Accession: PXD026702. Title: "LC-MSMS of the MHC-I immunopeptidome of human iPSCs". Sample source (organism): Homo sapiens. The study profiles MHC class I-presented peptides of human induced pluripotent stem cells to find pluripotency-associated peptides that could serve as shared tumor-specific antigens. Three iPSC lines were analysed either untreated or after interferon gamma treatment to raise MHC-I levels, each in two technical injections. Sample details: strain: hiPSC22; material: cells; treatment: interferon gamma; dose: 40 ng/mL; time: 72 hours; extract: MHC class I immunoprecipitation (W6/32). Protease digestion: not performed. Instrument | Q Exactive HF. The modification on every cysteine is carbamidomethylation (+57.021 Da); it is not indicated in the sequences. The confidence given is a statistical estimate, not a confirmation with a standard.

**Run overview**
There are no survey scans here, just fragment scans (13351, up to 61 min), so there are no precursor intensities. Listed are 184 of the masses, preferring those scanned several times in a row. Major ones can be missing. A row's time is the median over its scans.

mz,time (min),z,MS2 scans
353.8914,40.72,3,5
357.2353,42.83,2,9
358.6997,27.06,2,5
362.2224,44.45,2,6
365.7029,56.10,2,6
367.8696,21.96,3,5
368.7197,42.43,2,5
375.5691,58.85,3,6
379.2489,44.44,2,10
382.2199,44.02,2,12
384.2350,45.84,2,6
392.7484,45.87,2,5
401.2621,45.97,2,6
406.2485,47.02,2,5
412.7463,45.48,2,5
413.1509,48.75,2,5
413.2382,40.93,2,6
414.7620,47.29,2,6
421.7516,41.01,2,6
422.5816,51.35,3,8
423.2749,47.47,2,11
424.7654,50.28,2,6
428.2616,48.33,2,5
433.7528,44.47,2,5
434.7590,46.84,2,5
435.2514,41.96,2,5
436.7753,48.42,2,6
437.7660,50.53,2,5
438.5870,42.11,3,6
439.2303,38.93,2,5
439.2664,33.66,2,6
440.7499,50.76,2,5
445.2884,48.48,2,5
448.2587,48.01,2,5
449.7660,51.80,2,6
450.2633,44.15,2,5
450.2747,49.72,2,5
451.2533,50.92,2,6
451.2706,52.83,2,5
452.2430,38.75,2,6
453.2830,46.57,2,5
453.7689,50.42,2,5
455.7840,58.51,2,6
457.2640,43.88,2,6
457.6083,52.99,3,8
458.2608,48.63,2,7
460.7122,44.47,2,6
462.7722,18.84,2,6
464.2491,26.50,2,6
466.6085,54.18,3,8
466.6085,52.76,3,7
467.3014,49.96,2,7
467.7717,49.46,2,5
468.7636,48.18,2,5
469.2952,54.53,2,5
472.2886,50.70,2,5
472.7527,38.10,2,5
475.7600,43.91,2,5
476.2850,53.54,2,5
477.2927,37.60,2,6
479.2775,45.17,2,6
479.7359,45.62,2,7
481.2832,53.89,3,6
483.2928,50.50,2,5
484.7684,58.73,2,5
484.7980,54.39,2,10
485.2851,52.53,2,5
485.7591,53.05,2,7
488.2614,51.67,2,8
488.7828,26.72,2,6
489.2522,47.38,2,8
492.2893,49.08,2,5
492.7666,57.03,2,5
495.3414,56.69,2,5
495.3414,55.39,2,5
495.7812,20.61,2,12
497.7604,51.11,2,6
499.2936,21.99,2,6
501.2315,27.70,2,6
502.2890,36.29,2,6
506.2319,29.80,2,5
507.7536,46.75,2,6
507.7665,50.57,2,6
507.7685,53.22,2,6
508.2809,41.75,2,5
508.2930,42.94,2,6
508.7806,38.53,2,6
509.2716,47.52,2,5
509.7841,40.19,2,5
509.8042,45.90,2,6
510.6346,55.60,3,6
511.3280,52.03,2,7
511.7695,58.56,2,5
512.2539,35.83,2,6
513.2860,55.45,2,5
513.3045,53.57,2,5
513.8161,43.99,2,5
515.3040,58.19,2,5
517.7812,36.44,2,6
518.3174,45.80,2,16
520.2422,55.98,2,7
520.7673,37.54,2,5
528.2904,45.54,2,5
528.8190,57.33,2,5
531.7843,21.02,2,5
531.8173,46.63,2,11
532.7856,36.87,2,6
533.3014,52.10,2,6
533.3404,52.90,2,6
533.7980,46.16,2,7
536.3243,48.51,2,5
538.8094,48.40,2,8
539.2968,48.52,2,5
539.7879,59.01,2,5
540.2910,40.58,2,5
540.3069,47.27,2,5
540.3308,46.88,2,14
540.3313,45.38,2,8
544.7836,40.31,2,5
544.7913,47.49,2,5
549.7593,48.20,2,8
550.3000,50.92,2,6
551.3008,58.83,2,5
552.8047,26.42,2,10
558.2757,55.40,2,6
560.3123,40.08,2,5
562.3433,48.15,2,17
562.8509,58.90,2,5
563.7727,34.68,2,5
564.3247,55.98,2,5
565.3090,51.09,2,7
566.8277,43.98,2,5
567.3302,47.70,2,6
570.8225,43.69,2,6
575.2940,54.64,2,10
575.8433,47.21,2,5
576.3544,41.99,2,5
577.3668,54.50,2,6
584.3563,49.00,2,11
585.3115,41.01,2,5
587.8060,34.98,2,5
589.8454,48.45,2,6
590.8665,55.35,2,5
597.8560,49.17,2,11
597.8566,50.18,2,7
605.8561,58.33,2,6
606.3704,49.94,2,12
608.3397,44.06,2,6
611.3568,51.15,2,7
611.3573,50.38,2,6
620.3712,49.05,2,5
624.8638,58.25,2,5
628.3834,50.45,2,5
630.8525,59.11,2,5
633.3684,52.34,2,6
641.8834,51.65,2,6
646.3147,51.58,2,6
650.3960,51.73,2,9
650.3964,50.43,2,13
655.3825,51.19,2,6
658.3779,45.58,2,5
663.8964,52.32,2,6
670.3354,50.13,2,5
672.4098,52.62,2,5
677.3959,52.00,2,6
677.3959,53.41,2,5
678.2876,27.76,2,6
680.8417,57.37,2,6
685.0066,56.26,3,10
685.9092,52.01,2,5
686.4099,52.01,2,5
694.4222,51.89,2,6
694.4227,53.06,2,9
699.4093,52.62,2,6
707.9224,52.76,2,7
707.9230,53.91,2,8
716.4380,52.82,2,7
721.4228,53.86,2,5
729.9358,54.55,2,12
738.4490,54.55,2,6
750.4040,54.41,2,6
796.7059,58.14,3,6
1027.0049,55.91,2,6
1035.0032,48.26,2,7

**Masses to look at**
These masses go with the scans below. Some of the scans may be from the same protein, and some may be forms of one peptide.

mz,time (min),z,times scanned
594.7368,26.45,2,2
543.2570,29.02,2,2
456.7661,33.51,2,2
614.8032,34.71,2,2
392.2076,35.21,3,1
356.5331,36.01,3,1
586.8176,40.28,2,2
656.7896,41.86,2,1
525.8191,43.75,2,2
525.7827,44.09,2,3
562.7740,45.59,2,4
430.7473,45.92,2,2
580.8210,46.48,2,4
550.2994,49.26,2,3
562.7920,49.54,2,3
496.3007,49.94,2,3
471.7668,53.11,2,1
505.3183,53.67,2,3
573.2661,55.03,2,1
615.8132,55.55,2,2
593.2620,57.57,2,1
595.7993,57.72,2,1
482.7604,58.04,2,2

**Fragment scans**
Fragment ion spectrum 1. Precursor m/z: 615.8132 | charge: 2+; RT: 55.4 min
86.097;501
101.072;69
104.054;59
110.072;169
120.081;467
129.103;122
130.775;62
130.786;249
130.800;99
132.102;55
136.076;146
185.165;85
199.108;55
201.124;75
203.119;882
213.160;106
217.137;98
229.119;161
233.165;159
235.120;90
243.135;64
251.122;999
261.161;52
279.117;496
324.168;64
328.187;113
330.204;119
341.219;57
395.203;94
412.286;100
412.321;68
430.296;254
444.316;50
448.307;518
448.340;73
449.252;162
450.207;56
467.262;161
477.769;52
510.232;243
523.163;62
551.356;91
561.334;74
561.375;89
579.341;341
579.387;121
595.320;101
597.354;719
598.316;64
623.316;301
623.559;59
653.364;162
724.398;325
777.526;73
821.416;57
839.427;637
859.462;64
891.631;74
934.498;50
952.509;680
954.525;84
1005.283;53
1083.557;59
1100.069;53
Likeliest peptide: FMIDASVHPTL
Estimated confidence: confident, 99%
Also possible: none
Assignments:
86.097;501 [imm. L/I]
101.072;69 [none]
104.054;59 [imm. M]
110.072;169 [imm. H]
120.081;467 [imm. F]
129.103;122 [none]
130.775;62 [none]
130.786;249 [none]
130.800;99 [none]
132.102;55 [y1]
136.076;146 [none]
185.165;85 [none]
199.108;55 [int PT]
201.124;75 [int ID-CO]
203.119;882 [none]
213.160;106 [none]
217.137;98 [none]
229.119;161 [int ID]
233.165;159 [none]
235.120;90 [int HP]
243.135;64 [none]
251.122;999 [a2]
261.161;52 [none]
279.117;496 [b2]
324.168;64 [int SVH]
328.187;113 [none]
330.204;119 [y3]
341.219;57 [none]
395.203;94 [int ASVH]
412.286;100 [none]
412.321;68 [none]
430.296;254 [none]
444.316;50 [none]
448.307;518 [none]
448.340;73 [none]
449.252;162 [y4-H2O]
450.207;56 [none]
467.262;161 [y4]
477.769;52 [none]
510.232;243 [none]
523.163;62 [none]
551.356;91 [none]
561.334;74 [none]
561.375;89 [none]
579.341;341 [none]
579.387;121 [none]
595.320;101 [none]
597.354;719 [none]
598.316;64 [none]
623.316;301 [none]
623.559;59 [none]
653.364;162 [y6]
724.398;325 [y7]
777.526;73 [none]
821.416;57 [y8-H2O]
839.427;637 [y8]
859.462;64 [none]
891.631;74 [none]
934.498;50 [y9-H2O]
952.509;680 [y9]
954.525;84 [none]
1005.283;53 [none]
1083.557;59 [y10]
1100.069;53 [none]

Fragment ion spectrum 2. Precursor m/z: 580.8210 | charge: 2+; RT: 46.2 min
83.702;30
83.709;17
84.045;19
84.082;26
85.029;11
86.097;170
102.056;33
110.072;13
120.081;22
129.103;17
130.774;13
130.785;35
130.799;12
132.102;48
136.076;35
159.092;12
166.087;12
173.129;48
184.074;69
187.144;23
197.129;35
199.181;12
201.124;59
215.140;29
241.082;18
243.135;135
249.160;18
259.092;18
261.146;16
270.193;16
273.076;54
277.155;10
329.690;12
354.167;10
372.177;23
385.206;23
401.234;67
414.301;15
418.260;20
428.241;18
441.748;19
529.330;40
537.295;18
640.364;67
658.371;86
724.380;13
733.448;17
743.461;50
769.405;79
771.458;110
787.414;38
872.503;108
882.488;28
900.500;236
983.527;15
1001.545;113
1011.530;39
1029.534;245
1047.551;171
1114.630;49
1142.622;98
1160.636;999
Likeliest peptide: RLMKELEEI
Estimated confidence: confident, 99%
Also possible: none
Assignments:
83.702;30 [none]
83.709;17 [none]
84.045;19 [imm. E-H2O]
84.082;26 [imm. K-NH3]
85.029;11 [none]
86.097;170 [imm. L/I]
102.056;33 [imm. E]
110.072;13 [none]
120.081;22 [none]
129.103;17 [none]
130.774;13 [none]
130.785;35 [none]
130.799;12 [none]
132.102;48 [y1]
136.076;35 [none]
159.092;12 [none]
166.087;12 [none]
173.129;48 [none]
184.074;69 [none]
187.144;23 [none]
197.129;35 [none]
199.181;12 [none]
201.124;59 [none]
215.140;29 [none]
241.082;18 [none]
243.135;135 [y2-H2O]
249.160;18 [none]
259.092;18 [none]
261.146;16 [y2]
270.193;16 [b2]
273.076;54 [none]
277.155;10 [none]
329.690;12 [b5^2+]
354.167;10 [none]
372.177;23 [y3-H2O]
385.206;23 [none]
401.234;67 [b3]
414.301;15 [none]
418.260;20 [none]
428.241;18 [none]
441.748;19 [b7-H2O^2+]
529.330;40 [b4]
537.295;18 [none]
640.364;67 [b5-H2O]
658.371;86 [b5]
724.380;13 [none]
733.448;17 [none]
743.461;50 [a6]
769.405;79 [none]
771.458;110 [b6]
787.414;38 [none]
872.503;108 [a7]
882.488;28 [b7-H2O]
900.500;236 [b7]
983.527;15 [none]
1001.545;113 [a8]
1011.530;39 [b8-H2O]
1029.534;245 [b8]
1047.551;171 [none]
1114.630;49 [none]
1142.622;98 [none]
1160.636;999 [precursor]

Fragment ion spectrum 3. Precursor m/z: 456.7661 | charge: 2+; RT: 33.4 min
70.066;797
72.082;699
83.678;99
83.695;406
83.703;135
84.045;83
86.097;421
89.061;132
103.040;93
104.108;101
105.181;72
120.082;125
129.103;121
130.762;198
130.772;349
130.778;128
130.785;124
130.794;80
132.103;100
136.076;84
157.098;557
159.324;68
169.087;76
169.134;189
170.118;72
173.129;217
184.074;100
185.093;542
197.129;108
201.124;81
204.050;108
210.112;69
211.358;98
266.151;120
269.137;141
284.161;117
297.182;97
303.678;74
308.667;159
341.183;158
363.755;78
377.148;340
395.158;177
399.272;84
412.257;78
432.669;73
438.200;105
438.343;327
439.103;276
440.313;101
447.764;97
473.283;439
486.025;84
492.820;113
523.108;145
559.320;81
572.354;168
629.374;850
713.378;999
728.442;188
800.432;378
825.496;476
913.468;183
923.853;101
Likeliest peptide: SPVGVGQRL
Estimated confidence: confident, 99%
Also possible: none
Assignments:
70.066;797 [imm. P]
72.082;699 [imm. V]
83.678;99 [none]
83.695;406 [none]
83.703;135 [none]
84.045;83 [imm. Q-NH3]
86.097;421 [imm. L/I]
89.061;132 [none]
103.040;93 [none]
104.108;101 [none]
105.181;72 [none]
120.082;125 [none]
129.103;121 [none]
130.762;198 [none]
130.772;349 [none]
130.778;128 [none]
130.785;124 [none]
130.794;80 [none]
132.103;100 [y1]
136.076;84 [none]
157.098;557 [a2]
159.324;68 [none]
169.087;76 [none]
169.134;189 [int PV-CO]
170.118;72 [none]
173.129;217 [none]
184.074;100 [none]
185.093;542 [b2]
197.129;108 [int PV]
201.124;81 [none]
204.050;108 [none]
210.112;69 [none]
211.358;98 [none]
266.151;120 [b3-H2O]
269.137;141 [none]
284.161;117 [b3]
297.182;97 [none]
303.678;74 [none]
308.667;159 [none]
341.183;158 [b4]
363.755;78 [none]
377.148;340 [none]
395.158;177 [none]
399.272;84 [none]
412.257;78 [none]
432.669;73 [none]
438.200;105 [none]
438.343;327 [none]
439.103;276 [none]
440.313;101 [none]
447.764;97 [precursor-H2O^2+]
473.283;439 [y4]
486.025;84 [none]
492.820;113 [none]
523.108;145 [none]
559.320;81 [none]
572.354;168 [y5]
629.374;850 [y6]
713.378;999 [none]
728.442;188 [y7]
800.432;378 [none]
825.496;476 [y8]
913.468;183 [none]
923.853;101 [none]

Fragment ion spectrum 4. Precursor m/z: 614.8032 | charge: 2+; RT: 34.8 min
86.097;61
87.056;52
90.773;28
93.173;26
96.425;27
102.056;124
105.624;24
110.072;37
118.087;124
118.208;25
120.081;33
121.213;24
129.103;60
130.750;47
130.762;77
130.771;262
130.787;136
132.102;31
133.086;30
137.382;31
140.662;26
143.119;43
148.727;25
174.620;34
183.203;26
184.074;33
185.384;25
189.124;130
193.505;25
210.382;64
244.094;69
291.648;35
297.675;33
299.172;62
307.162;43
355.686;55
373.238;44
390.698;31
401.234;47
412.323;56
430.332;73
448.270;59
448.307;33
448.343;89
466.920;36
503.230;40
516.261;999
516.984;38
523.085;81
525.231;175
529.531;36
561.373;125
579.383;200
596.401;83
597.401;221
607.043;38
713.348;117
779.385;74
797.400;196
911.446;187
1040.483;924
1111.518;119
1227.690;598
Likeliest peptide: RLMDPPSNEAV
Estimated confidence: confident, 99%
Also possible: none
Assignments:
86.097;61 [imm. L/I]
87.056;52 [imm. N]
90.773;28 [none]
93.173;26 [none]
96.425;27 [none]
102.056;124 [imm. E]
105.624;24 [none]
110.072;37 [none]
118.087;124 [y1]
118.208;25 [none]
120.081;33 [none]
121.213;24 [none]
129.103;60 [none]
130.750;47 [none]
130.762;77 [none]
130.771;262 [none]
130.787;136 [none]
132.102;31 [none]
133.086;30 [none]
137.382;31 [none]
140.662;26 [none]
143.119;43 [none]
148.727;25 [none]
174.620;34 [none]
183.203;26 [none]
184.074;33 [none]
185.384;25 [none]
189.124;130 [y2]
193.505;25 [none]
210.382;64 [none]
244.094;69 [int NE]
291.648;35 [none]
297.675;33 [none]
299.172;62 [none]
307.162;43 [b5^2+]
355.686;55 [b6^2+]
373.238;44 [a3]
390.698;31 [none]
401.234;47 [b3]
412.323;56 [none]
430.332;73 [none]
448.270;59 [none]
448.307;33 [none]
448.343;89 [none]
466.920;36 [none]
503.230;40 [none]
516.261;999 [b4]
516.984;38 [none]
523.085;81 [none]
525.231;175 [int PPSNE]
529.531;36 [none]
561.373;125 [none]
579.383;200 [none]
596.401;83 [none]
597.401;221 [none]
607.043;38 [none]
713.348;117 [y7]
779.385;74 [b7-H2O]
797.400;196 [b7]
911.446;187 [b8]
1040.483;924 [b9]
1111.518;119 [b10]
1227.690;598 [none]

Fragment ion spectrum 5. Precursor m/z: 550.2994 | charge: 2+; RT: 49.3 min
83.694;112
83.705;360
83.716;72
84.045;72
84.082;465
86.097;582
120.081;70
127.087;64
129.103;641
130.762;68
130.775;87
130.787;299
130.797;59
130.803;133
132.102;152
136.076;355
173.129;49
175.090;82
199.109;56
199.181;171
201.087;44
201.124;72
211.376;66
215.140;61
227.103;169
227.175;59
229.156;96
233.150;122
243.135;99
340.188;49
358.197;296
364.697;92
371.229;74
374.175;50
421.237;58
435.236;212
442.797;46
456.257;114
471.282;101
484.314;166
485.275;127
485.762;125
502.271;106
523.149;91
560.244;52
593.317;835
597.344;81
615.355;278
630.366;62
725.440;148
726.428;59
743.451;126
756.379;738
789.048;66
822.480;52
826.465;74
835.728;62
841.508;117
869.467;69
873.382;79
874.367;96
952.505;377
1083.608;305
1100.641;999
Likeliest peptide: not identified

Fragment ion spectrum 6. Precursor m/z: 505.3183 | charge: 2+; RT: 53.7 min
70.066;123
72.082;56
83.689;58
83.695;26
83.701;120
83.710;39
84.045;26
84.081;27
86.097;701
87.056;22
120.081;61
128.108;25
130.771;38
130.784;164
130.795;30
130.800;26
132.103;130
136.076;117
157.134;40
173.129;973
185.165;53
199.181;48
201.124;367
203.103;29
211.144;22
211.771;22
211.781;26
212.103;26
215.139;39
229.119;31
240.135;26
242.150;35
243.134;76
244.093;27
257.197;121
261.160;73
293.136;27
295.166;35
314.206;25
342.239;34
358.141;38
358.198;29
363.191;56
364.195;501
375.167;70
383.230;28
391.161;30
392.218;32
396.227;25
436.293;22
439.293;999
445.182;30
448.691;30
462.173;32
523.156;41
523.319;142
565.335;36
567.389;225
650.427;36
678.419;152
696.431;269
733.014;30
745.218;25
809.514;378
Likeliest peptide: SLIEKPPIL
Estimated confidence: confident, 99%
Also possible: none
Assignments:
70.066;123 [imm. P]
72.082;56 [none]
83.689;58 [none]
83.695;26 [none]
83.701;120 [none]
83.710;39 [none]
84.045;26 [imm. E-H2O]
84.081;27 [imm. K-NH3]
86.097;701 [imm. L/I]
87.056;22 [none]
120.081;61 [none]
128.108;25 [none]
130.771;38 [none]
130.784;164 [none]
130.795;30 [none]
130.800;26 [none]
132.103;130 [y1]
136.076;117 [none]
157.134;40 [none]
173.129;973 [a2]
185.165;53 [none]
199.181;48 [none]
201.124;367 [b2]
203.103;29 [none]
211.144;22 [int PI]
211.771;22 [none]
211.781;26 [none]
212.103;26 [none]
215.139;39 [int IE-CO]
229.119;31 [none]
240.135;26 [none]
242.150;35 [none]
243.134;76 [int IE]
244.093;27 [none]
257.197;121 [none]
261.160;73 [none]
293.136;27 [none]
295.166;35 [none]
314.206;25 [b3]
342.239;34 [y3]
358.141;38 [none]
358.198;29 [none]
363.191;56 [none]
364.195;501 [none]
375.167;70 [none]
383.230;28 [b7^2+]
391.161;30 [none]
392.218;32 [none]
396.227;25 [none]
436.293;22 [int KPPI]
439.293;999 [y4]
445.182;30 [none]
448.691;30 [none]
462.173;32 [none]
523.156;41 [none]
523.319;142 [none]
565.335;36 [none]
567.389;225 [y5]
650.427;36 [none]
678.419;152 [y6-H2O]
696.431;269 [y6]
733.014;30 [none]
745.218;25 [none]
809.514;378 [y7]

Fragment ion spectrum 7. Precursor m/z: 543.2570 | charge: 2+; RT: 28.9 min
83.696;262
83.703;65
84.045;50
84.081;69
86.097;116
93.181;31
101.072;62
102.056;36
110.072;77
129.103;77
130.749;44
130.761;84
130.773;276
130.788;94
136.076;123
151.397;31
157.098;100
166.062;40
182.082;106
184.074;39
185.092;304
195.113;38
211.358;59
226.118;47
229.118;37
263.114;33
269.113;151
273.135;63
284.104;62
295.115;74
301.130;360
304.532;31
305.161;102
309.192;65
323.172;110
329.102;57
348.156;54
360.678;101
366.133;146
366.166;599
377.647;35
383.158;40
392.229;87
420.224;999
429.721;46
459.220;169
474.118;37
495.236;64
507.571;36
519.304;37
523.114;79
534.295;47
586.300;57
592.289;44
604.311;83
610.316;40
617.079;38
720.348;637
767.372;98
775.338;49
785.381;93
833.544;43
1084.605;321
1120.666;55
Likeliest peptide: YHPPPQPSY
Estimated confidence: confident, 99%
Also possible: none
Assignments:
83.696;262 [none]
83.703;65 [none]
84.045;50 [imm. Q-NH3]
84.081;69 [none]
86.097;116 [none]
93.181;31 [none]
101.072;62 [imm. Q]
102.056;36 [none]
110.072;77 [imm. H]
129.103;77 [none]
130.749;44 [none]
130.761;84 [none]
130.773;276 [none]
130.788;94 [none]
136.076;123 [imm. Y]
151.397;31 [none]
157.098;100 [none]
166.062;40 [none]
182.082;106 [y1]
184.074;39 [none]
185.092;304 [none]
195.113;38 [none]
211.358;59 [none]
226.118;47 [none]
229.118;37 [none]
263.114;33 [none]
269.113;151 [y2]
273.135;63 [a2]
284.104;62 [none]
295.115;74 [none]
301.130;360 [b2]
304.532;31 [none]
305.161;102 [none]
309.192;65 [none]
323.172;110 [int PPQ]
329.102;57 [none]
348.156;54 [y3-H2O]
360.678;101 [b6^2+]
366.133;146 [none]
366.166;599 [y3]
377.647;35 [none]
383.158;40 [none]
392.229;87 [none]
420.224;999 [int PPPQ]
429.721;46 [none]
459.220;169 [none]
474.118;37 [none]
495.236;64 [b4]
507.571;36 [none]
519.304;37 [none]
523.114;79 [none]
534.295;47 [none]
586.300;57 [none]
592.289;44 [b5]
604.311;83 [int PPPQPS]
610.316;40 [none]
617.079;38 [none]
720.348;637 [b6]
767.372;98 [y7-H2O]
775.338;49 [none]
785.381;93 [y7]
833.544;43 [none]
1084.605;321 [none]
1120.666;55 [none]

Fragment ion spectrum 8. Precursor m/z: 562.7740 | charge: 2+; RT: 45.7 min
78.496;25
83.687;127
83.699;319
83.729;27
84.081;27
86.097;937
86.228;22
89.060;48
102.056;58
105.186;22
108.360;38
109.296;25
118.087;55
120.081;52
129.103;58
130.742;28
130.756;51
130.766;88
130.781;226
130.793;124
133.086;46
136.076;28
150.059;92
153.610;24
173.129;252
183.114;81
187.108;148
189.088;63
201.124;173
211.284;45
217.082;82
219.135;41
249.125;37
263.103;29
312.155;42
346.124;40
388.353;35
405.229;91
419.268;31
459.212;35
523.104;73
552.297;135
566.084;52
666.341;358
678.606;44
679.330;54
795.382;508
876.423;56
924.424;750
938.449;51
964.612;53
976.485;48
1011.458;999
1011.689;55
Likeliest peptide: ISEENFRVM
Estimated confidence: confident, 99%
Also possible: none
Assignments:
78.496;25 [none]
83.687;127 [none]
83.699;319 [none]
83.729;27 [none]
84.081;27 [none]
86.097;937 [imm. L/I]
86.228;22 [none]
89.060;48 [none]
102.056;58 [imm. E]
105.186;22 [none]
108.360;38 [none]
109.296;25 [none]
118.087;55 [none]
120.081;52 [imm. F]
129.103;58 [none]
130.742;28 [none]
130.756;51 [none]
130.766;88 [none]
130.781;226 [none]
130.793;124 [none]
133.086;46 [none]
136.076;28 [none]
150.059;92 [y1]
153.610;24 [none]
173.129;252 [a2]
183.114;81 [b2-H2O]
187.108;148 [none]
189.088;63 [int SE-CO]
201.124;173 [b2]
211.284;45 [none]
217.082;82 [int SE]
219.135;41 [none]
249.125;37 [y2]
263.103;29 [none]
312.155;42 [b3-H2O]
346.124;40 [int SEE]
388.353;35 [none]
405.229;91 [y3]
419.268;31 [none]
459.212;35 [b4]
523.104;73 [none]
552.297;135 [y4]
566.084;52 [none]
666.341;358 [y5]
678.606;44 [none]
679.330;54 [none]
795.382;508 [y6]
876.423;56 [b7]
924.424;750 [y7]
938.449;51 [none]
964.612;53 [none]
976.485;48 [none]
1011.458;999 [y8]
1011.689;55 [none]

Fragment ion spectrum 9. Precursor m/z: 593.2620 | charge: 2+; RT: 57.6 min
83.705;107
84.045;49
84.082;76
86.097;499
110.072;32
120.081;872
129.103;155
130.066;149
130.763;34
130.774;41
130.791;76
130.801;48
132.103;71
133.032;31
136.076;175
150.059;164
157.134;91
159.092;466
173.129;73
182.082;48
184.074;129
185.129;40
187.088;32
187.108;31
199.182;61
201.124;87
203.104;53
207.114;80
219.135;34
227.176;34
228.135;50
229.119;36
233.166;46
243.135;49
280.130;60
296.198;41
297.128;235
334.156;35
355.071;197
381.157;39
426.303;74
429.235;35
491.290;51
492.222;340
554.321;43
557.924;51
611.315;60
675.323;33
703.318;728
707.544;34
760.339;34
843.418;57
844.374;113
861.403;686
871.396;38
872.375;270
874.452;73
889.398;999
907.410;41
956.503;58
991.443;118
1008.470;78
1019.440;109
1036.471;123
Likeliest peptide: YRGDPNWFM
Estimated confidence: confident, 99%
Also possible: none
Assignments:
83.705;107 [none]
84.045;49 [none]
84.082;76 [none]
86.097;499 [none]
110.072;32 [none]
120.081;872 [imm. F]
129.103;155 [none]
130.066;149 [none]
130.763;34 [none]
130.774;41 [none]
130.791;76 [none]
130.801;48 [none]
132.103;71 [none]
133.032;31 [none]
136.076;175 [imm. Y]
150.059;164 [y1]
157.134;91 [none]
159.092;466 [imm. W]
173.129;73 [none]
182.082;48 [none]
184.074;129 [none]
185.129;40 [none]
187.088;32 [none]
187.108;31 [none]
199.182;61 [none]
201.124;87 [none]
203.104;53 [none]
207.114;80 [none]
219.135;34 [none]
227.176;34 [none]
228.135;50 [none]
229.119;36 [none]
233.166;46 [none]
243.135;49 [none]
280.130;60 [none]
296.198;41 [none]
297.128;235 [y2]
334.156;35 [int WF]
355.071;197 [none]
381.157;39 [none]
426.303;74 [none]
429.235;35 [none]
491.290;51 [none]
492.222;340 [b4]
554.321;43 [none]
557.924;51 [none]
611.315;60 [none]
675.323;33 [a6]
703.318;728 [b6]
707.544;34 [none]
760.339;34 [none]
843.418;57 [none]
844.374;113 [none]
861.403;686 [a7]
871.396;38 [b7-H2O]
872.375;270 [b7-NH3]
874.452;73 [none]
889.398;999 [b7]
907.410;41 [none]
956.503;58 [none]
991.443;118 [none]
1008.470;78 [a8]
1019.440;109 [b8-NH3]
1036.471;123 [b8]

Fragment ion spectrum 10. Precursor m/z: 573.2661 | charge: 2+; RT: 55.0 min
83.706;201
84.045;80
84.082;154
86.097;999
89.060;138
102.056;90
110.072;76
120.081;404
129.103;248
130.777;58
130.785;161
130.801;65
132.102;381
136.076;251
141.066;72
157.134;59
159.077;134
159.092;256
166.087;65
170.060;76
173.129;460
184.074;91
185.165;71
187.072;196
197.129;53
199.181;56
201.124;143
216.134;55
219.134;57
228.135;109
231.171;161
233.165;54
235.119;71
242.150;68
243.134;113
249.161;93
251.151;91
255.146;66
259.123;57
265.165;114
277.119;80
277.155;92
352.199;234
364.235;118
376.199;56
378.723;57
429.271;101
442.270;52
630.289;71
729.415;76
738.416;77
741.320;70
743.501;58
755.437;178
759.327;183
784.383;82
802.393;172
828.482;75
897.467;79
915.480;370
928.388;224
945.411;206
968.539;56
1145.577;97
Likeliest peptide: SLWEDYPHV
Estimated confidence: confident, 99%
Also possible: none
Assignments:
83.706;201 [none]
84.045;80 [imm. E-H2O]
84.082;154 [none]
86.097;999 [imm. L/I]
89.060;138 [none]
102.056;90 [imm. E]
110.072;76 [imm. H]
120.081;404 [none]
129.103;248 [none]
130.777;58 [none]
130.785;161 [none]
130.801;65 [none]
132.102;381 [none]
136.076;251 [imm. Y]
141.066;72 [none]
157.134;59 [none]
159.077;134 [none]
159.092;256 [imm. W]
166.087;65 [none]
170.060;76 [none]
173.129;460 [a2]
184.074;91 [none]
185.165;71 [none]
187.072;196 [none]
197.129;53 [none]
199.181;56 [none]
201.124;143 [b2]
216.134;55 [none]
219.134;57 [none]
228.135;109 [none]
231.171;161 [none]
233.165;54 [none]
235.119;71 [none]
242.150;68 [none]
243.134;113 [none]
249.161;93 [none]
251.151;91 [none]
255.146;66 [y2]
259.123;57 [none]
265.165;114 [none]
277.119;80 [none]
277.155;92 [none]
352.199;234 [y3]
364.235;118 [none]
376.199;56 [none]
378.723;57 [none]
429.271;101 [none]
442.270;52 [none]
630.289;71 [y5]
729.415;76 [none]
738.416;77 [none]
741.320;70 [y6-H2O]
743.501;58 [none]
755.437;178 [none]
759.327;183 [y6]
784.383;82 [none]
802.393;172 [none]
828.482;75 [none]
897.467;79 [none]
915.480;370 [none]
928.388;224 [none]
945.411;206 [y7]
968.539;56 [none]
1145.577;97 [none]

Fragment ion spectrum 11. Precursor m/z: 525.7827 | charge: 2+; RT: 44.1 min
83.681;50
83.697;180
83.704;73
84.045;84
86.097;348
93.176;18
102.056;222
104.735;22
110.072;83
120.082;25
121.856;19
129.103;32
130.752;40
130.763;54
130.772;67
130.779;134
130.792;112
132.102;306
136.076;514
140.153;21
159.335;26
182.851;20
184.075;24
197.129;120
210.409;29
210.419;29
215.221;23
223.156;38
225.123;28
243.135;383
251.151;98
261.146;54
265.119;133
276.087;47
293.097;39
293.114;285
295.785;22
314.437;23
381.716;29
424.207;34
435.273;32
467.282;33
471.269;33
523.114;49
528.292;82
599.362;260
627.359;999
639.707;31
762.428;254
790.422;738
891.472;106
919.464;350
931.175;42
Likeliest peptide: NRVTGVYEL
Estimated confidence: confident, 98%
Also possible: none
Assignments:
83.681;50 [none]
83.697;180 [none]
83.704;73 [none]
84.045;84 [imm. E-H2O]
86.097;348 [imm. L/I]
93.176;18 [none]
102.056;222 [imm. E]
104.735;22 [none]
110.072;83 [none]
120.082;25 [none]
121.856;19 [none]
129.103;32 [none]
130.752;40 [none]
130.763;54 [none]
130.772;67 [none]
130.779;134 [none]
130.792;112 [none]
132.102;306 [y1]
136.076;514 [imm. Y]
140.153;21 [none]
159.335;26 [none]
182.851;20 [none]
184.075;24 [none]
197.129;120 [none]
210.409;29 [none]
210.419;29 [none]
215.221;23 [none]
223.156;38 [none]
225.123;28 [none]
243.135;383 [y2-H2O]
251.151;98 [none]
261.146;54 [y2]
265.119;133 [int YE-CO]
276.087;47 [none]
293.097;39 [none]
293.114;285 [int YE]
295.785;22 [none]
314.437;23 [none]
381.716;29 [none]
424.207;34 [y3]
435.273;32 [none]
467.282;33 [none]
471.269;33 [b4]
523.114;49 [none]
528.292;82 [b5]
599.362;260 [a6]
627.359;999 [b6]
639.707;31 [none]
762.428;254 [a7]
790.422;738 [b7]
891.472;106 [a8]
919.464;350 [b8]
931.175;42 [none]

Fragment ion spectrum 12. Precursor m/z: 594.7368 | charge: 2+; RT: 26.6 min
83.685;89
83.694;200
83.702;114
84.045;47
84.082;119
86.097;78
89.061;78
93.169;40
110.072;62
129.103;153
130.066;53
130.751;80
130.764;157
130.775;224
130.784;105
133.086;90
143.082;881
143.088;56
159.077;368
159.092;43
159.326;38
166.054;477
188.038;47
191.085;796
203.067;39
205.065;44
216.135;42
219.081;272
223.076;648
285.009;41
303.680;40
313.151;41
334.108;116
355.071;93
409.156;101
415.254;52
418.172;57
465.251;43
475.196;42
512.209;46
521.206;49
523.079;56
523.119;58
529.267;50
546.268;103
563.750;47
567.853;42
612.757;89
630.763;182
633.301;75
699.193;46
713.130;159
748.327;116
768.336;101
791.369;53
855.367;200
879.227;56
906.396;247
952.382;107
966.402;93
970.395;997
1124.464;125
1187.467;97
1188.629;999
Likeliest peptide: SMDSKSSGWGM[Oxidation]
Estimated confidence: confident, 99%
Also possible: none
Assignments:
83.685;89 [none]
83.694;200 [none]
83.702;114 [none]
84.045;47 [none]
84.082;119 [imm. K-NH3]
86.097;78 [none]
89.061;78 [none]
93.169;40 [none]
110.072;62 [none]
129.103;153 [none]
130.066;53 [none]
130.751;80 [none]
130.764;157 [none]
130.775;224 [none]
130.784;105 [none]
133.086;90 [none]
143.082;881 [none]
143.088;56 [none]
159.077;368 [y2-CH4SO]
159.092;43 [imm. W]
159.326;38 [none]
166.054;477 [y1]
188.038;47 [none]
191.085;796 [a2]
203.067;39 [none]
205.065;44 [y2-H2O]
216.135;42 [none]
219.081;272 [b2]
223.076;648 [y2]
285.009;41 [none]
303.680;40 [none]
313.151;41 [none]
334.108;116 [b3]
355.071;93 [none]
409.156;101 [y3]
415.254;52 [none]
418.172;57 [int SSGW]
465.251;43 [none]
475.196;42 [b9-NH3^2+]
512.209;46 [none]
521.206;49 [none]
523.079;56 [none]
523.119;58 [none]
529.267;50 [none]
546.268;103 [none]
563.750;47 [none]
567.853;42 [none]
612.757;89 [none]
630.763;182 [none]
633.301;75 [none]
699.193;46 [none]
713.130;159 [none]
748.327;116 [none]
768.336;101 [y7]
791.369;53 [y8-CH4SO]
855.367;200 [y8]
879.227;56 [none]
906.396;247 [y9-CH4SO]
952.382;107 [y9-H2O]
966.402;93 [b9]
970.395;997 [y9]
1124.464;125 [none]
1187.467;97 [none]
1188.629;999 [none]

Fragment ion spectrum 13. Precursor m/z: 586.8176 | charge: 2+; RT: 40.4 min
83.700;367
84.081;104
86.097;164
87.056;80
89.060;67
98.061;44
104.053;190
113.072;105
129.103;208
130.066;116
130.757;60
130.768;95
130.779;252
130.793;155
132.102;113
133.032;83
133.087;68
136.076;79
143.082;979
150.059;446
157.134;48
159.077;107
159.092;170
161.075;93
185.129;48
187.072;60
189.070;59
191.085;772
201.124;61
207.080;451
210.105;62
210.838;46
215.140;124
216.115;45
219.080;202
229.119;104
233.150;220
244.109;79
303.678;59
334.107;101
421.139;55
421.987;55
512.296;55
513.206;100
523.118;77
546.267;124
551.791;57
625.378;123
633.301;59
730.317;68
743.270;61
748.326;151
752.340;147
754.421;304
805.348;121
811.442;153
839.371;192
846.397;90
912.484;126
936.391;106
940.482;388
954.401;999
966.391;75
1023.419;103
Likeliest peptide: RQVQIEGETL
Estimated confidence: confident, 99%
Also possible: none
Assignments:
83.700;367 [none]
84.081;104 [none]
86.097;164 [imm. L/I]
87.056;80 [none]
89.060;67 [none]
98.061;44 [none]
104.053;190 [none]
113.072;105 [none]
129.103;208 [none]
130.066;116 [none]
130.757;60 [none]
130.768;95 [none]
130.779;252 [none]
130.793;155 [none]
132.102;113 [y1]
133.032;83 [none]
133.087;68 [none]
136.076;79 [none]
143.082;979 [none]
150.059;446 [none]
157.134;48 [none]
159.077;107 [none]
159.092;170 [none]
161.075;93 [none]
185.129;48 [none]
187.072;60 [none]
189.070;59 [none]
191.085;772 [none]
201.124;61 [none]
207.080;451 [none]
210.105;62 [none]
210.838;46 [none]
215.140;124 [y2-H2O]
216.115;45 [none]
219.080;202 [none]
229.119;104 [none]
233.150;220 [y2]
244.109;79 [none]
303.678;59 [none]
334.107;101 [none]
421.139;55 [none]
421.987;55 [none]
512.296;55 [b4]
513.206;100 [none]
523.118;77 [none]
546.267;124 [none]
551.791;57 [none]
625.378;123 [b5]
633.301;59 [none]
730.317;68 [none]
743.270;61 [none]
748.326;151 [none]
752.340;147 [none]
754.421;304 [b6]
805.348;121 [none]
811.442;153 [b7]
839.371;192 [none]
846.397;90 [none]
912.484;126 [a8]
936.391;106 [none]
940.482;388 [b8]
954.401;999 [none]
966.391;75 [none]
1023.419;103 [none]
Looks chimeric with: SMDSKSSGWGM (2+), giving 150.059 y1; 207.080 y2; 219.080 b2; 334.107 b3; 421.139 b4; 752.340 y7; 839.371 y8; 954.401 y9; 1023.419 b10

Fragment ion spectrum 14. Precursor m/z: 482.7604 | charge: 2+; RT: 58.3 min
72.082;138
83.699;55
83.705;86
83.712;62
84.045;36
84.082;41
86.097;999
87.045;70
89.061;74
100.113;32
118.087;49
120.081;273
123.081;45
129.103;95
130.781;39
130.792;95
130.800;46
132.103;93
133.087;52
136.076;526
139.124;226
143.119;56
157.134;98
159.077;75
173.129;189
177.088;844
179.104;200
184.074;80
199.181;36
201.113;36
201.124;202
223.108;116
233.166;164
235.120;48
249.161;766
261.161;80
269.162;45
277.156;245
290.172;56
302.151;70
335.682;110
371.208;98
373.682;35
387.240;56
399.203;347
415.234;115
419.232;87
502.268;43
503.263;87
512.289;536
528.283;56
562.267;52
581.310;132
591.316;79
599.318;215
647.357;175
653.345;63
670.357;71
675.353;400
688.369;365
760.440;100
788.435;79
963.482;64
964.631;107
Likeliest peptide: YLPPGFLSA
Estimated confidence: confident, 99%
Also possible: none
Assignments:
72.082;138 [none]
83.699;55 [none]
83.705;86 [none]
83.712;62 [none]
84.045;36 [none]
84.082;41 [none]
86.097;999 [imm. L/I]
87.045;70 [none]
89.061;74 [none]
100.113;32 [none]
118.087;49 [none]
120.081;273 [imm. F]
123.081;45 [none]
129.103;95 [none]
130.781;39 [none]
130.792;95 [none]
130.800;46 [none]
132.103;93 [none]
133.087;52 [none]
136.076;526 [imm. Y]
139.124;226 [none]
143.119;56 [none]
157.134;98 [none]
159.077;75 [y2-H2O]
173.129;189 [int LS-CO]
177.088;844 [y2]
179.104;200 [none]
184.074;80 [none]
199.181;36 [none]
201.113;36 [none]
201.124;202 [int LS]
223.108;116 [none]
233.166;164 [int FL-CO]
235.120;48 [none]
249.161;766 [a2]
261.161;80 [int FL]
269.162;45 [none]
277.156;245 [b2]
290.172;56 [y3]
302.151;70 [int PGF]
335.682;110 [none]
371.208;98 [none]
373.682;35 [none]
387.240;56 [none]
399.203;347 [int PPGF]
415.234;115 [int PGFL]
419.232;87 [y4-H2O]
502.268;43 [int PGFLS]
503.263;87 [none]
512.289;536 [int PPGFL]
528.283;56 [b5]
562.267;52 [none]
581.310;132 [none]
591.316;79 [y6]
599.318;215 [int PPGFLS]
647.357;175 [a6]
653.345;63 [none]
670.357;71 [y7-H2O]
675.353;400 [b6]
688.369;365 [y7]
760.440;100 [a7]
788.435;79 [b7]
963.482;64 [none]
964.631;107 [none]

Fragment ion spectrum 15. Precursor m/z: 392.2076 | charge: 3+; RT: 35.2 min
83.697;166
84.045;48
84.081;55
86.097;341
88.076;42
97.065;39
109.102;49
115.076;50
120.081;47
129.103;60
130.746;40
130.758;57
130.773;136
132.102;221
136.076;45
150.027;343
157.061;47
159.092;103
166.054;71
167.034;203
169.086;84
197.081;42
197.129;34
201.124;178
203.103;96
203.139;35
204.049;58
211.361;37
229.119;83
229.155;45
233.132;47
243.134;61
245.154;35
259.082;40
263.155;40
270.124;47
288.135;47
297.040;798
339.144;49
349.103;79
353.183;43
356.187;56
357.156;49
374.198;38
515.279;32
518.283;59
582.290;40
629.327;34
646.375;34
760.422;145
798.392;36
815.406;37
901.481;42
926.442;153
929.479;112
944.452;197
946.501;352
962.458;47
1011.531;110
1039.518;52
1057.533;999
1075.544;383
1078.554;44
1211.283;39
Likeliest peptide: VEWNKKEEL
Estimated confidence: confident, 99%
Also possible: none
Assignments:
83.697;166 [none]
84.045;48 [imm. E-H2O]
84.081;55 [imm. K-NH3]
86.097;341 [imm. L/I]
88.076;42 [none]
97.065;39 [none]
109.102;49 [none]
115.076;50 [none]
120.081;47 [none]
129.103;60 [none]
130.746;40 [none]
130.758;57 [none]
130.773;136 [none]
132.102;221 [y1]
136.076;45 [none]
150.027;343 [none]
157.061;47 [none]
159.092;103 [imm. W]
166.054;71 [none]
167.034;203 [none]
169.086;84 [none]
197.081;42 [none]
197.129;34 [none]
201.124;178 [a2]
203.103;96 [none]
203.139;35 [none]
204.049;58 [none]
211.361;37 [none]
229.119;83 [b2]
229.155;45 [none]
233.132;47 [none]
243.134;61 [y2-H2O]
245.154;35 [none]
259.082;40 [none]
263.155;40 [none]
270.124;47 [none]
288.135;47 [none]
297.040;798 [none]
339.144;49 [none]
349.103;79 [none]
353.183;43 [none]
356.187;56 [none]
357.156;49 [none]
374.198;38 [none]
515.279;32 [none]
518.283;59 [y4]
582.290;40 [none]
629.327;34 [none]
646.375;34 [y5]
760.422;145 [y6]
798.392;36 [none]
815.406;37 [none]
901.481;42 [none]
926.442;153 [none]
929.479;112 [y7-NH3]
944.452;197 [none]
946.501;352 [y7]
962.458;47 [none]
1011.531;110 [none]
1039.518;52 [none]
1057.533;999 [y8-H2O]
1075.544;383 [y8]
1078.554;44 [none]
1211.283;39 [none]

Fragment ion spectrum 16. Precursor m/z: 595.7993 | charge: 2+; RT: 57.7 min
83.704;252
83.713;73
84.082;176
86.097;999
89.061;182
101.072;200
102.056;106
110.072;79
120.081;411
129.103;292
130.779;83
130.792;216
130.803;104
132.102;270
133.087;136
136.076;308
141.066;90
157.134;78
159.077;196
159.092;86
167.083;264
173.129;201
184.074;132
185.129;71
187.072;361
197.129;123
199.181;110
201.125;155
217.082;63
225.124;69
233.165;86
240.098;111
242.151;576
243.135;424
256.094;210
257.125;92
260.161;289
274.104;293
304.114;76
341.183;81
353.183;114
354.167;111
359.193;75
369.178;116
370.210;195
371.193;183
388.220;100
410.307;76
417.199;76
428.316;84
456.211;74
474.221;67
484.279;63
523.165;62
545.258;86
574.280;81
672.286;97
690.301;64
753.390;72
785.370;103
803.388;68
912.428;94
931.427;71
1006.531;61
Likeliest peptide: GESLSSELQQL
Estimated confidence: confident, 99%
Also possible: none
Assignments:
83.704;252 [none]
83.713;73 [none]
84.082;176 [none]
86.097;999 [imm. L/I]
89.061;182 [none]
101.072;200 [imm. Q]
102.056;106 [imm. E]
110.072;79 [none]
120.081;411 [none]
129.103;292 [none]
130.779;83 [none]
130.792;216 [none]
130.803;104 [none]
132.102;270 [y1]
133.087;136 [none]
136.076;308 [none]
141.066;90 [none]
157.134;78 [none]
159.077;196 [a2]
159.092;86 [none]
167.083;264 [none]
173.129;201 [none]
184.074;132 [none]
185.129;71 [none]
187.072;361 [b2]
197.129;123 [none]
199.181;110 [none]
201.125;155 [none]
217.082;63 [none]
225.124;69 [none]
233.165;86 [none]
240.098;111 [none]
242.151;576 [y2-H2O]
243.135;424 [y2-NH3]
256.094;210 [b3-H2O]
257.125;92 [none]
260.161;289 [y2]
274.104;293 [b3]
304.114;76 [int SSE]
341.183;81 [none]
353.183;114 [none]
354.167;111 [none]
359.193;75 [none]
369.178;116 [b4-H2O]
370.210;195 [y3-H2O]
371.193;183 [y3-NH3]
388.220;100 [y3]
410.307;76 [none]
417.199;76 [int ESLS]
428.316;84 [none]
456.211;74 [b5-H2O]
474.221;67 [b5]
484.279;63 [y4-NH3]
523.165;62 [none]
545.258;86 [none]
574.280;81 [none]
672.286;97 [b7-H2O]
690.301;64 [b7]
753.390;72 [none]
785.370;103 [b8-H2O]
803.388;68 [b8]
912.428;94 [none]
931.427;71 [none]
1006.531;61 [none]

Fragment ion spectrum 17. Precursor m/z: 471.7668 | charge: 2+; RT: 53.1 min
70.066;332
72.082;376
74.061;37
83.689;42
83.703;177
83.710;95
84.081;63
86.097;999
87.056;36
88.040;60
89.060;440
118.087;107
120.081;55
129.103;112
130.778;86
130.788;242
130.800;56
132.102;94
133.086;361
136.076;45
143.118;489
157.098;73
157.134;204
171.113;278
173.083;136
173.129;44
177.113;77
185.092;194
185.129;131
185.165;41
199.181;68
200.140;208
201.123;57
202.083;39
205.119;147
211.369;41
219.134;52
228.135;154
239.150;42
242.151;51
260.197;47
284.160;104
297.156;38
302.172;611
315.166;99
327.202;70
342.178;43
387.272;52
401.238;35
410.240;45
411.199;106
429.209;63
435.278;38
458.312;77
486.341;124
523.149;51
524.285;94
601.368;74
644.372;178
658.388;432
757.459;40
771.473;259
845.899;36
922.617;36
Likeliest peptide: NLNSIVPSV
Estimated confidence: confident, 99%
Also possible: none
Assignments:
70.066;332 [imm. P]
72.082;376 [imm. V]
74.061;37 [none]
83.689;42 [none]
83.703;177 [none]
83.710;95 [none]
84.081;63 [none]
86.097;999 [imm. L/I]
87.056;36 [a1]
88.040;60 [none]
89.060;440 [none]
118.087;107 [y1]
120.081;55 [none]
129.103;112 [none]
130.778;86 [none]
130.788;242 [none]
130.800;56 [none]
132.102;94 [none]
133.086;361 [none]
136.076;45 [none]
143.118;489 [none]
157.098;73 [none]
157.134;204 [none]
171.113;278 [none]
173.083;136 [none]
173.129;44 [none]
177.113;77 [none]
185.092;194 [none]
185.129;131 [none]
185.165;41 [none]
199.181;68 [none]
200.140;208 [a2]
201.123;57 [none]
202.083;39 [none]
205.119;147 [y2]
211.369;41 [none]
219.134;52 [none]
228.135;154 [b2]
239.150;42 [none]
242.151;51 [none]
260.197;47 [none]
284.160;104 [y3-H2O]
297.156;38 [int LNS-H2O]
302.172;611 [y3]
315.166;99 [int LNS]
327.202;70 [none]
342.178;43 [b3]
387.272;52 [none]
401.238;35 [y4]
410.240;45 [none]
411.199;106 [b4-H2O]
429.209;63 [b4]
435.278;38 [none]
458.312;77 [none]
486.341;124 [none]
523.149;51 [none]
524.285;94 [b5-H2O]
601.368;74 [none]
644.372;178 [none]
658.388;432 [none]
757.459;40 [none]
771.473;259 [none]
845.899;36 [none]
922.617;36 [none]

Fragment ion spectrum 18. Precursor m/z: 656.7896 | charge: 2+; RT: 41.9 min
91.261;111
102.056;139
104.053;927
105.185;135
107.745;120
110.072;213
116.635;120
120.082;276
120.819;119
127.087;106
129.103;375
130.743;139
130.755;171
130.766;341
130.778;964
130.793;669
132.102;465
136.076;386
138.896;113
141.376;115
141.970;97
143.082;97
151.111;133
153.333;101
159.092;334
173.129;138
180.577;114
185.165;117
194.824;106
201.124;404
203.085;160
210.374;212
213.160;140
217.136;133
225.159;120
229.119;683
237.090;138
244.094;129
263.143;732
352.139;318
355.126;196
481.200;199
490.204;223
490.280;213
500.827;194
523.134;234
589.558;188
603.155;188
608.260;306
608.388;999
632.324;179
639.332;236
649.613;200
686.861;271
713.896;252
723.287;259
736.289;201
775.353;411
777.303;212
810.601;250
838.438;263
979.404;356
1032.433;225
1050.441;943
Likeliest peptide: VEYSEDQQAML
Estimated confidence: confident, 99%
Also possible: none
Assignments:
91.261;111 [none]
102.056;139 [imm. E]
104.053;927 [imm. M]
105.185;135 [none]
107.745;120 [none]
110.072;213 [none]
116.635;120 [none]
120.082;276 [none]
120.819;119 [none]
127.087;106 [none]
129.103;375 [none]
130.743;139 [none]
130.755;171 [none]
130.766;341 [none]
130.778;964 [none]
130.793;669 [none]
132.102;465 [y1]
136.076;386 [imm. Y]
138.896;113 [none]
141.376;115 [none]
141.970;97 [none]
143.082;97 [none]
151.111;133 [none]
153.333;101 [none]
159.092;334 [none]
173.129;138 [none]
180.577;114 [none]
185.165;117 [none]
194.824;106 [none]
201.124;404 [a2]
203.085;160 [none]
210.374;212 [none]
213.160;140 [none]
217.136;133 [none]
225.159;120 [none]
229.119;683 [b2]
237.090;138 [none]
244.094;129 [none]
263.143;732 [y2]
352.139;318 [none]
355.126;196 [none]
481.200;199 [none]
490.204;223 [none]
490.280;213 [none]
500.827;194 [none]
523.134;234 [none]
589.558;188 [none]
603.155;188 [none]
608.260;306 [b5]
608.388;999 [none]
632.324;179 [none]
639.332;236 [none]
649.613;200 [none]
686.861;271 [none]
713.896;252 [none]
723.287;259 [b6]
736.289;201 [none]
775.353;411 [none]
777.303;212 [none]
810.601;250 [none]
838.438;263 [none]
979.404;356 [b8]
1032.433;225 [b9-H2O]
1050.441;943 [b9]

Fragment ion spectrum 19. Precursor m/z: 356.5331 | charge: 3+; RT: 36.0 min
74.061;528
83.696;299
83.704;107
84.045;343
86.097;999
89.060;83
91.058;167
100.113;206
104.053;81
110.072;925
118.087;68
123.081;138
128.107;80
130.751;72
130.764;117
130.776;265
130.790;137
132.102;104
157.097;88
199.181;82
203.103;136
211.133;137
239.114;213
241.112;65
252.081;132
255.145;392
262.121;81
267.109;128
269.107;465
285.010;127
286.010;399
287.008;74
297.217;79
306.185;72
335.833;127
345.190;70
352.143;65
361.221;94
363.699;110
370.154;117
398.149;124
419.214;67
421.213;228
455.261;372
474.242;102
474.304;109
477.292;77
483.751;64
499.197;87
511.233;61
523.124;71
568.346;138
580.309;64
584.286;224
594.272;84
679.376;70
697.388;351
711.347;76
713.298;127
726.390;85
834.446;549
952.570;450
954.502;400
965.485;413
Likeliest peptide: ILDDHLSRV
Estimated confidence: confident, 99%
Also possible: none
Assignments:
74.061;528 [none]
83.696;299 [none]
83.704;107 [none]
84.045;343 [none]
86.097;999 [imm. L/I]
89.060;83 [none]
91.058;167 [none]
100.113;206 [none]
104.053;81 [none]
110.072;925 [imm. H]
118.087;68 [y1]
123.081;138 [none]
128.107;80 [none]
130.751;72 [none]
130.764;117 [none]
130.776;265 [none]
130.790;137 [none]
132.102;104 [none]
157.097;88 [none]
199.181;82 [a2]
203.103;136 [none]
211.133;137 [none]
239.114;213 [none]
241.112;65 [none]
252.081;132 [none]
255.145;392 [none]
262.121;81 [none]
267.109;128 [none]
269.107;465 [none]
285.010;127 [none]
286.010;399 [none]
287.008;74 [none]
297.217;79 [none]
306.185;72 [y5^2+]
335.833;127 [none]
345.190;70 [none]
352.143;65 [none]
361.221;94 [y3]
363.699;110 [y6^2+]
370.154;117 [none]
398.149;124 [none]
419.214;67 [none]
421.213;228 [y7^2+]
455.261;372 [none]
474.242;102 [none]
474.304;109 [y4]
477.292;77 [none]
483.751;64 [none]
499.197;87 [none]
511.233;61 [none]
523.124;71 [none]
568.346;138 [none]
580.309;64 [none]
584.286;224 [none]
594.272;84 [none]
679.376;70 [none]
697.388;351 [none]
711.347;76 [none]
713.298;127 [none]
726.390;85 [y6]
834.446;549 [none]
952.570;450 [none]
954.502;400 [y8]
965.485;413 [none]
Looks chimeric with: TMHELVTHV (3+), giving 255.145 y2; 370.154 b3; 455.261 y4; 499.197 b4; 568.346 y5; 697.388 y6; 711.347 b6; 834.446 y7; 965.485 y8

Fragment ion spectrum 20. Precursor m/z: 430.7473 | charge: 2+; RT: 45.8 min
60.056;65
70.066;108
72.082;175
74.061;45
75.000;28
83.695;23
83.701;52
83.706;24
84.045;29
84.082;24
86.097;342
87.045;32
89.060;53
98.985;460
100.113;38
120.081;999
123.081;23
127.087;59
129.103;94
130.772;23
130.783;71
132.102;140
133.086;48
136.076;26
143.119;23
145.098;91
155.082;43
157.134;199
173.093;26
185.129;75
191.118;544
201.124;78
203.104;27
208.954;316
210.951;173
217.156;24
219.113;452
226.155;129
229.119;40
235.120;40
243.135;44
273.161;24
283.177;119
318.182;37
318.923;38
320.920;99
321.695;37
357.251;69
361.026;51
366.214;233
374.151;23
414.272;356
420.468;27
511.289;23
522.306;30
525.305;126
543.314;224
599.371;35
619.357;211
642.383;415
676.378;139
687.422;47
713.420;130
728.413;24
Likeliest peptide: FAVEGPKL
Estimated confidence: confident, 99%
Also possible: none
Assignments:
60.056;65 [none]
70.066;108 [imm. P]
72.082;175 [imm. V]
74.061;45 [none]
75.000;28 [none]
83.695;23 [none]
83.701;52 [none]
83.706;24 [none]
84.045;29 [imm. E-H2O]
84.082;24 [imm. K-NH3]
86.097;342 [imm. L/I]
87.045;32 [none]
89.060;53 [none]
98.985;460 [none]
100.113;38 [none]
120.081;999 [imm. F]
123.081;23 [none]
127.087;59 [int GP-CO]
129.103;94 [none]
130.772;23 [none]
130.783;71 [none]
132.102;140 [y1]
133.086;48 [none]
136.076;26 [none]
143.119;23 [none]
145.098;91 [none]
155.082;43 [int GP]
157.134;199 [none]
173.093;26 [none]
185.129;75 [none]
191.118;544 [a2]
201.124;78 [int VE-CO]
203.104;27 [none]
208.954;316 [none]
210.951;173 [none]
217.156;24 [none]
219.113;452 [b2]
226.155;129 [int PK]
229.119;40 [int VE]
235.120;40 [none]
243.135;44 [none]
273.161;24 [none]
283.177;119 [int GPK]
318.182;37 [b3]
318.923;38 [none]
320.920;99 [none]
321.695;37 [y6^2+]
357.251;69 [y3]
361.026;51 [none]
366.214;233 [none]
374.151;23 [none]
414.272;356 [y4]
420.468;27 [none]
511.289;23 [none]
522.306;30 [none]
525.305;126 [y5-H2O]
543.314;224 [y5]
599.371;35 [none]
619.357;211 [none]
642.383;415 [y6]
676.378;139 [none]
687.422;47 [none]
713.420;130 [y7]
728.413;24 [none]

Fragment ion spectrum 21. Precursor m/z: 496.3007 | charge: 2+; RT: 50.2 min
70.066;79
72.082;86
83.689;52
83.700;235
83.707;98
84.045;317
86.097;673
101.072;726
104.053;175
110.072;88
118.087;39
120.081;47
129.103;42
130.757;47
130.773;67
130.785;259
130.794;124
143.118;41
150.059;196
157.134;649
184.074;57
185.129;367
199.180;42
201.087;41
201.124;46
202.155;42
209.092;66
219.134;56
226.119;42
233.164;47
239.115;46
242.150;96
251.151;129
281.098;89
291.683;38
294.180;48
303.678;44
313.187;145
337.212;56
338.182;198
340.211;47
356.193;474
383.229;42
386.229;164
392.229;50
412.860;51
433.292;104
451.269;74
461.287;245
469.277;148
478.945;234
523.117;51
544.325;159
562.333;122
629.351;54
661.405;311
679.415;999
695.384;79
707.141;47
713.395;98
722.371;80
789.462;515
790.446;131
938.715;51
Likeliest peptide: ALQPLLHTV
Estimated confidence: confident, 99%
Also possible: none
Assignments:
70.066;79 [imm. P]
72.082;86 [imm. V]
83.689;52 [none]
83.700;235 [none]
83.707;98 [none]
84.045;317 [imm. Q-NH3]
86.097;673 [imm. L/I]
101.072;726 [imm. Q]
104.053;175 [none]
110.072;88 [imm. H]
118.087;39 [y1]
120.081;47 [none]
129.103;42 [none]
130.757;47 [none]
130.773;67 [none]
130.785;259 [none]
130.794;124 [none]
143.118;41 [none]
150.059;196 [none]
157.134;649 [a2]
184.074;57 [none]
185.129;367 [b2]
199.180;42 [none]
201.087;41 [none]
201.124;46 [y2-H2O]
202.155;42 [none]
209.092;66 [none]
219.134;56 [y2]
226.119;42 [int QP]
233.164;47 [none]
239.115;46 [int HT]
242.150;96 [int LQ]
251.151;129 [int LH]
281.098;89 [none]
291.683;38 [y5^2+]
294.180;48 [none]
303.678;44 [none]
313.187;145 [b3]
337.212;56 [none]
338.182;198 [y3-H2O]
340.211;47 [y6^2+]
356.193;474 [y3]
383.229;42 [none]
386.229;164 [none]
392.229;50 [b4-H2O]
412.860;51 [none]
433.292;104 [none]
451.269;74 [y4-H2O]
461.287;245 [int PLLH]
469.277;148 [y4]
478.945;234 [none]
523.117;51 [none]
544.325;159 [none]
562.333;122 [int PLLHT]
629.351;54 [none]
661.405;311 [y6-H2O]
679.415;999 [y6]
695.384;79 [none]
707.141;47 [none]
713.395;98 [none]
722.371;80 [none]
789.462;515 [y7-H2O]
790.446;131 [y7-NH3]
938.715;51 [none]

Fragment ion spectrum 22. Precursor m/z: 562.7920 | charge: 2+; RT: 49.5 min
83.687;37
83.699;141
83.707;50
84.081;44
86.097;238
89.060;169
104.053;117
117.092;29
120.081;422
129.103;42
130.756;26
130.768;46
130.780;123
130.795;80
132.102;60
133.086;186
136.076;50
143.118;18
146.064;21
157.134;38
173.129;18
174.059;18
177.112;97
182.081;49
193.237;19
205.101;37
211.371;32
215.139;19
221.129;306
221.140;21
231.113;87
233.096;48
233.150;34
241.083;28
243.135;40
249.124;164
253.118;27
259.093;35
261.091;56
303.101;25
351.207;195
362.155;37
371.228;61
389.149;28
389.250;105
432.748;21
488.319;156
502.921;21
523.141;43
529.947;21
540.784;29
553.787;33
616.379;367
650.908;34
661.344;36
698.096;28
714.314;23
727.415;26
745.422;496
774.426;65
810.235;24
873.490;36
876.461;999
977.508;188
Likeliest peptide: FTMEQVRTL
Estimated confidence: confident, 99%
Also possible: none
Assignments:
83.687;37 [none]
83.699;141 [none]
83.707;50 [none]
84.081;44 [none]
86.097;238 [imm. L/I]
89.060;169 [none]
104.053;117 [imm. M]
117.092;29 [none]
120.081;422 [imm. F]
129.103;42 [none]
130.756;26 [none]
130.768;46 [none]
130.780;123 [none]
130.795;80 [none]
132.102;60 [y1]
133.086;186 [none]
136.076;50 [none]
143.118;18 [none]
146.064;21 [none]
157.134;38 [none]
173.129;18 [none]
174.059;18 [none]
177.112;97 [none]
182.081;49 [none]
193.237;19 [none]
205.101;37 [int TM-CO]
211.371;32 [none]
215.139;19 [y2-H2O]
221.129;306 [a2]
221.140;21 [none]
231.113;87 [b2-H2O]
233.096;48 [int TM]
233.150;34 [y2]
241.083;28 [none]
243.135;40 [none]
249.124;164 [b2]
253.118;27 [none]
259.093;35 [none]
261.091;56 [int ME]
303.101;25 [none]
351.207;195 [none]
362.155;37 [b3-H2O]
371.228;61 [none]
389.149;28 [int MEQ]
389.250;105 [y3]
432.748;21 [none]
488.319;156 [y4]
502.921;21 [none]
523.141;43 [none]
529.947;21 [none]
540.784;29 [none]
553.787;33 [precursor-H2O^2+]
616.379;367 [y5]
650.908;34 [none]
661.344;36 [none]
698.096;28 [none]
714.314;23 [none]
727.415;26 [y6-H2O]
745.422;496 [y6]
774.426;65 [none]
810.235;24 [none]
873.490;36 [none]
876.461;999 [y7]
977.508;188 [y8]

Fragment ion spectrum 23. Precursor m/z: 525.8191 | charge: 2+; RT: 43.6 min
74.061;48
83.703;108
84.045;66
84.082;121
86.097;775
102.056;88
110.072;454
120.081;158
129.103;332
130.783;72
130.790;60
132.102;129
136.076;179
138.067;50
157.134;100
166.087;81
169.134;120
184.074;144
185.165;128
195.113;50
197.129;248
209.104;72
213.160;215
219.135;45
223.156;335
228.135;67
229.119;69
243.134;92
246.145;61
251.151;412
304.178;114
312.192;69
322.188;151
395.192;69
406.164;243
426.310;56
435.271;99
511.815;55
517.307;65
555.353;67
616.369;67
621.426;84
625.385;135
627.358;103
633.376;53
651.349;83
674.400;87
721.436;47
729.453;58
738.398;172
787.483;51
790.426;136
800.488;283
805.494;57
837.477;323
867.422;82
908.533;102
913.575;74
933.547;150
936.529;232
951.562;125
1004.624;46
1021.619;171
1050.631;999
Likeliest peptide: HLAIKLEQV
Estimated confidence: confident, 98%
Also possible: none
Assignments:
74.061;48 [none]
83.703;108 [none]
84.045;66 [imm. E-H2O]
84.082;121 [imm. K-NH3]
86.097;775 [imm. L/I]
102.056;88 [imm. E]
110.072;454 [imm. H]
120.081;158 [none]
129.103;332 [none]
130.783;72 [none]
130.790;60 [none]
132.102;129 [none]
136.076;179 [none]
138.067;50 [none]
157.134;100 [none]
166.087;81 [none]
169.134;120 [none]
184.074;144 [none]
185.165;128 [none]
195.113;50 [none]
197.129;248 [none]
209.104;72 [none]
213.160;215 [none]
219.135;45 [none]
223.156;335 [a2]
228.135;67 [y2-H2O]
229.119;69 [y2-NH3]
243.134;92 [none]
246.145;61 [y2]
251.151;412 [b2]
304.178;114 [b3-H2O]
312.192;69 [none]
322.188;151 [b3]
395.192;69 [none]
406.164;243 [none]
426.310;56 [int LAIK]
435.271;99 [b4]
511.815;55 [none]
517.307;65 [precursor-NH3^2+]
555.353;67 [none]
616.369;67 [y5]
621.426;84 [none]
625.385;135 [none]
627.358;103 [none]
633.376;53 [none]
651.349;83 [none]
674.400;87 [none]
721.436;47 [none]
729.453;58 [y6]
738.398;172 [none]
787.483;51 [b7-H2O]
790.426;136 [none]
800.488;283 [y7]
805.494;57 [b7]
837.477;323 [none]
867.422;82 [none]
908.533;102 [none]
913.575;74 [y8]
933.547;150 [b8]
936.529;232 [none]
951.562;125 [none]
1004.624;46 [none]
1021.619;171 [none]
1050.631;999 [precursor]

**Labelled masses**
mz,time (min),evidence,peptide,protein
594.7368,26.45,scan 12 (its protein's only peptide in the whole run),SMDSKSSGWGM[Oxidation],TARDBP (rests on one peptide)
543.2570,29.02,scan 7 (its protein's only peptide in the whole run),YHPPPQPSY,CECR2 (rests on one peptide)
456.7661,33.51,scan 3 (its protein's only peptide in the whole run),SPVGVGQRL,SOX3 (rests on one peptide)
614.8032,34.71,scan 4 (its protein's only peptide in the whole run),RLMDPPSNEAV,DHX36 (rests on one peptide)
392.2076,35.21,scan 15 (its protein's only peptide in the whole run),VEWNKKEEL,BZW2 (or a close relative) (rests on one peptide)
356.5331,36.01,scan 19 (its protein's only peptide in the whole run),ILDDHLSRV,AXIN2 (rests on one peptide)
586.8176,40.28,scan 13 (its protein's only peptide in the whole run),RQVQIEGETL,RASL11B (rests on one peptide)
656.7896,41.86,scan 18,VEYSEDQQAML,KIF1A
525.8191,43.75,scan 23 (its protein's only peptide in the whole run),HLAIKLEQV,DCAF1 (rests on one peptide)
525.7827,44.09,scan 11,NRVTGVYEL,KIF1A
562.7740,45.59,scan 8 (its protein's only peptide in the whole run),ISEENFRVM,KIF11 (rests on one peptide)
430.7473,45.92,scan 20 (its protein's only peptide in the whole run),FAVEGPKL,"ALB of Bos taurus, a contaminant (rests on one peptide)"
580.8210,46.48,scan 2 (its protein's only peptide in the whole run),RLMKELEEI,UBE2L3 (or a close relative) (rests on one peptide)
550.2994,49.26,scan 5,unassigned,-
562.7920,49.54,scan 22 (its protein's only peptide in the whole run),FTMEQVRTL,VENTX (rests on one peptide)
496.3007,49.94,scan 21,ALQPLLHTV,IL17RD
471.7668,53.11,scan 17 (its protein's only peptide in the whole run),NLNSIVPSV,IREB2 (rests on one peptide)
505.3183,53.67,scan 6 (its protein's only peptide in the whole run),SLIEKPPIL,MED19 (rests on one peptide)
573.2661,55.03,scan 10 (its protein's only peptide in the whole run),SLWEDYPHV,TRAM2 (rests on one peptide)
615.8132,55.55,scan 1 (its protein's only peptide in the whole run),FMIDASVHPTL,CCZ1 (rests on one peptide)
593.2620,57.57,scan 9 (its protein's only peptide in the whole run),YRGDPNWFM,TAGLN (rests on one peptide)
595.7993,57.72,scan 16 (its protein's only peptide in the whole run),GESLSSELQQL,COMMD4 (rests on one peptide)
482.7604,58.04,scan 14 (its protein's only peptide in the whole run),YLPPGFLSA,SREBF1 (rests on one peptide)

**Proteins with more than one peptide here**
- Scans 11 and 18: 2 peptides of Kinesin-like protein KIF1A (KIF1A, Q12756). These scans cover residues 1319-1327 and 1626-1636 of its 1690 residues.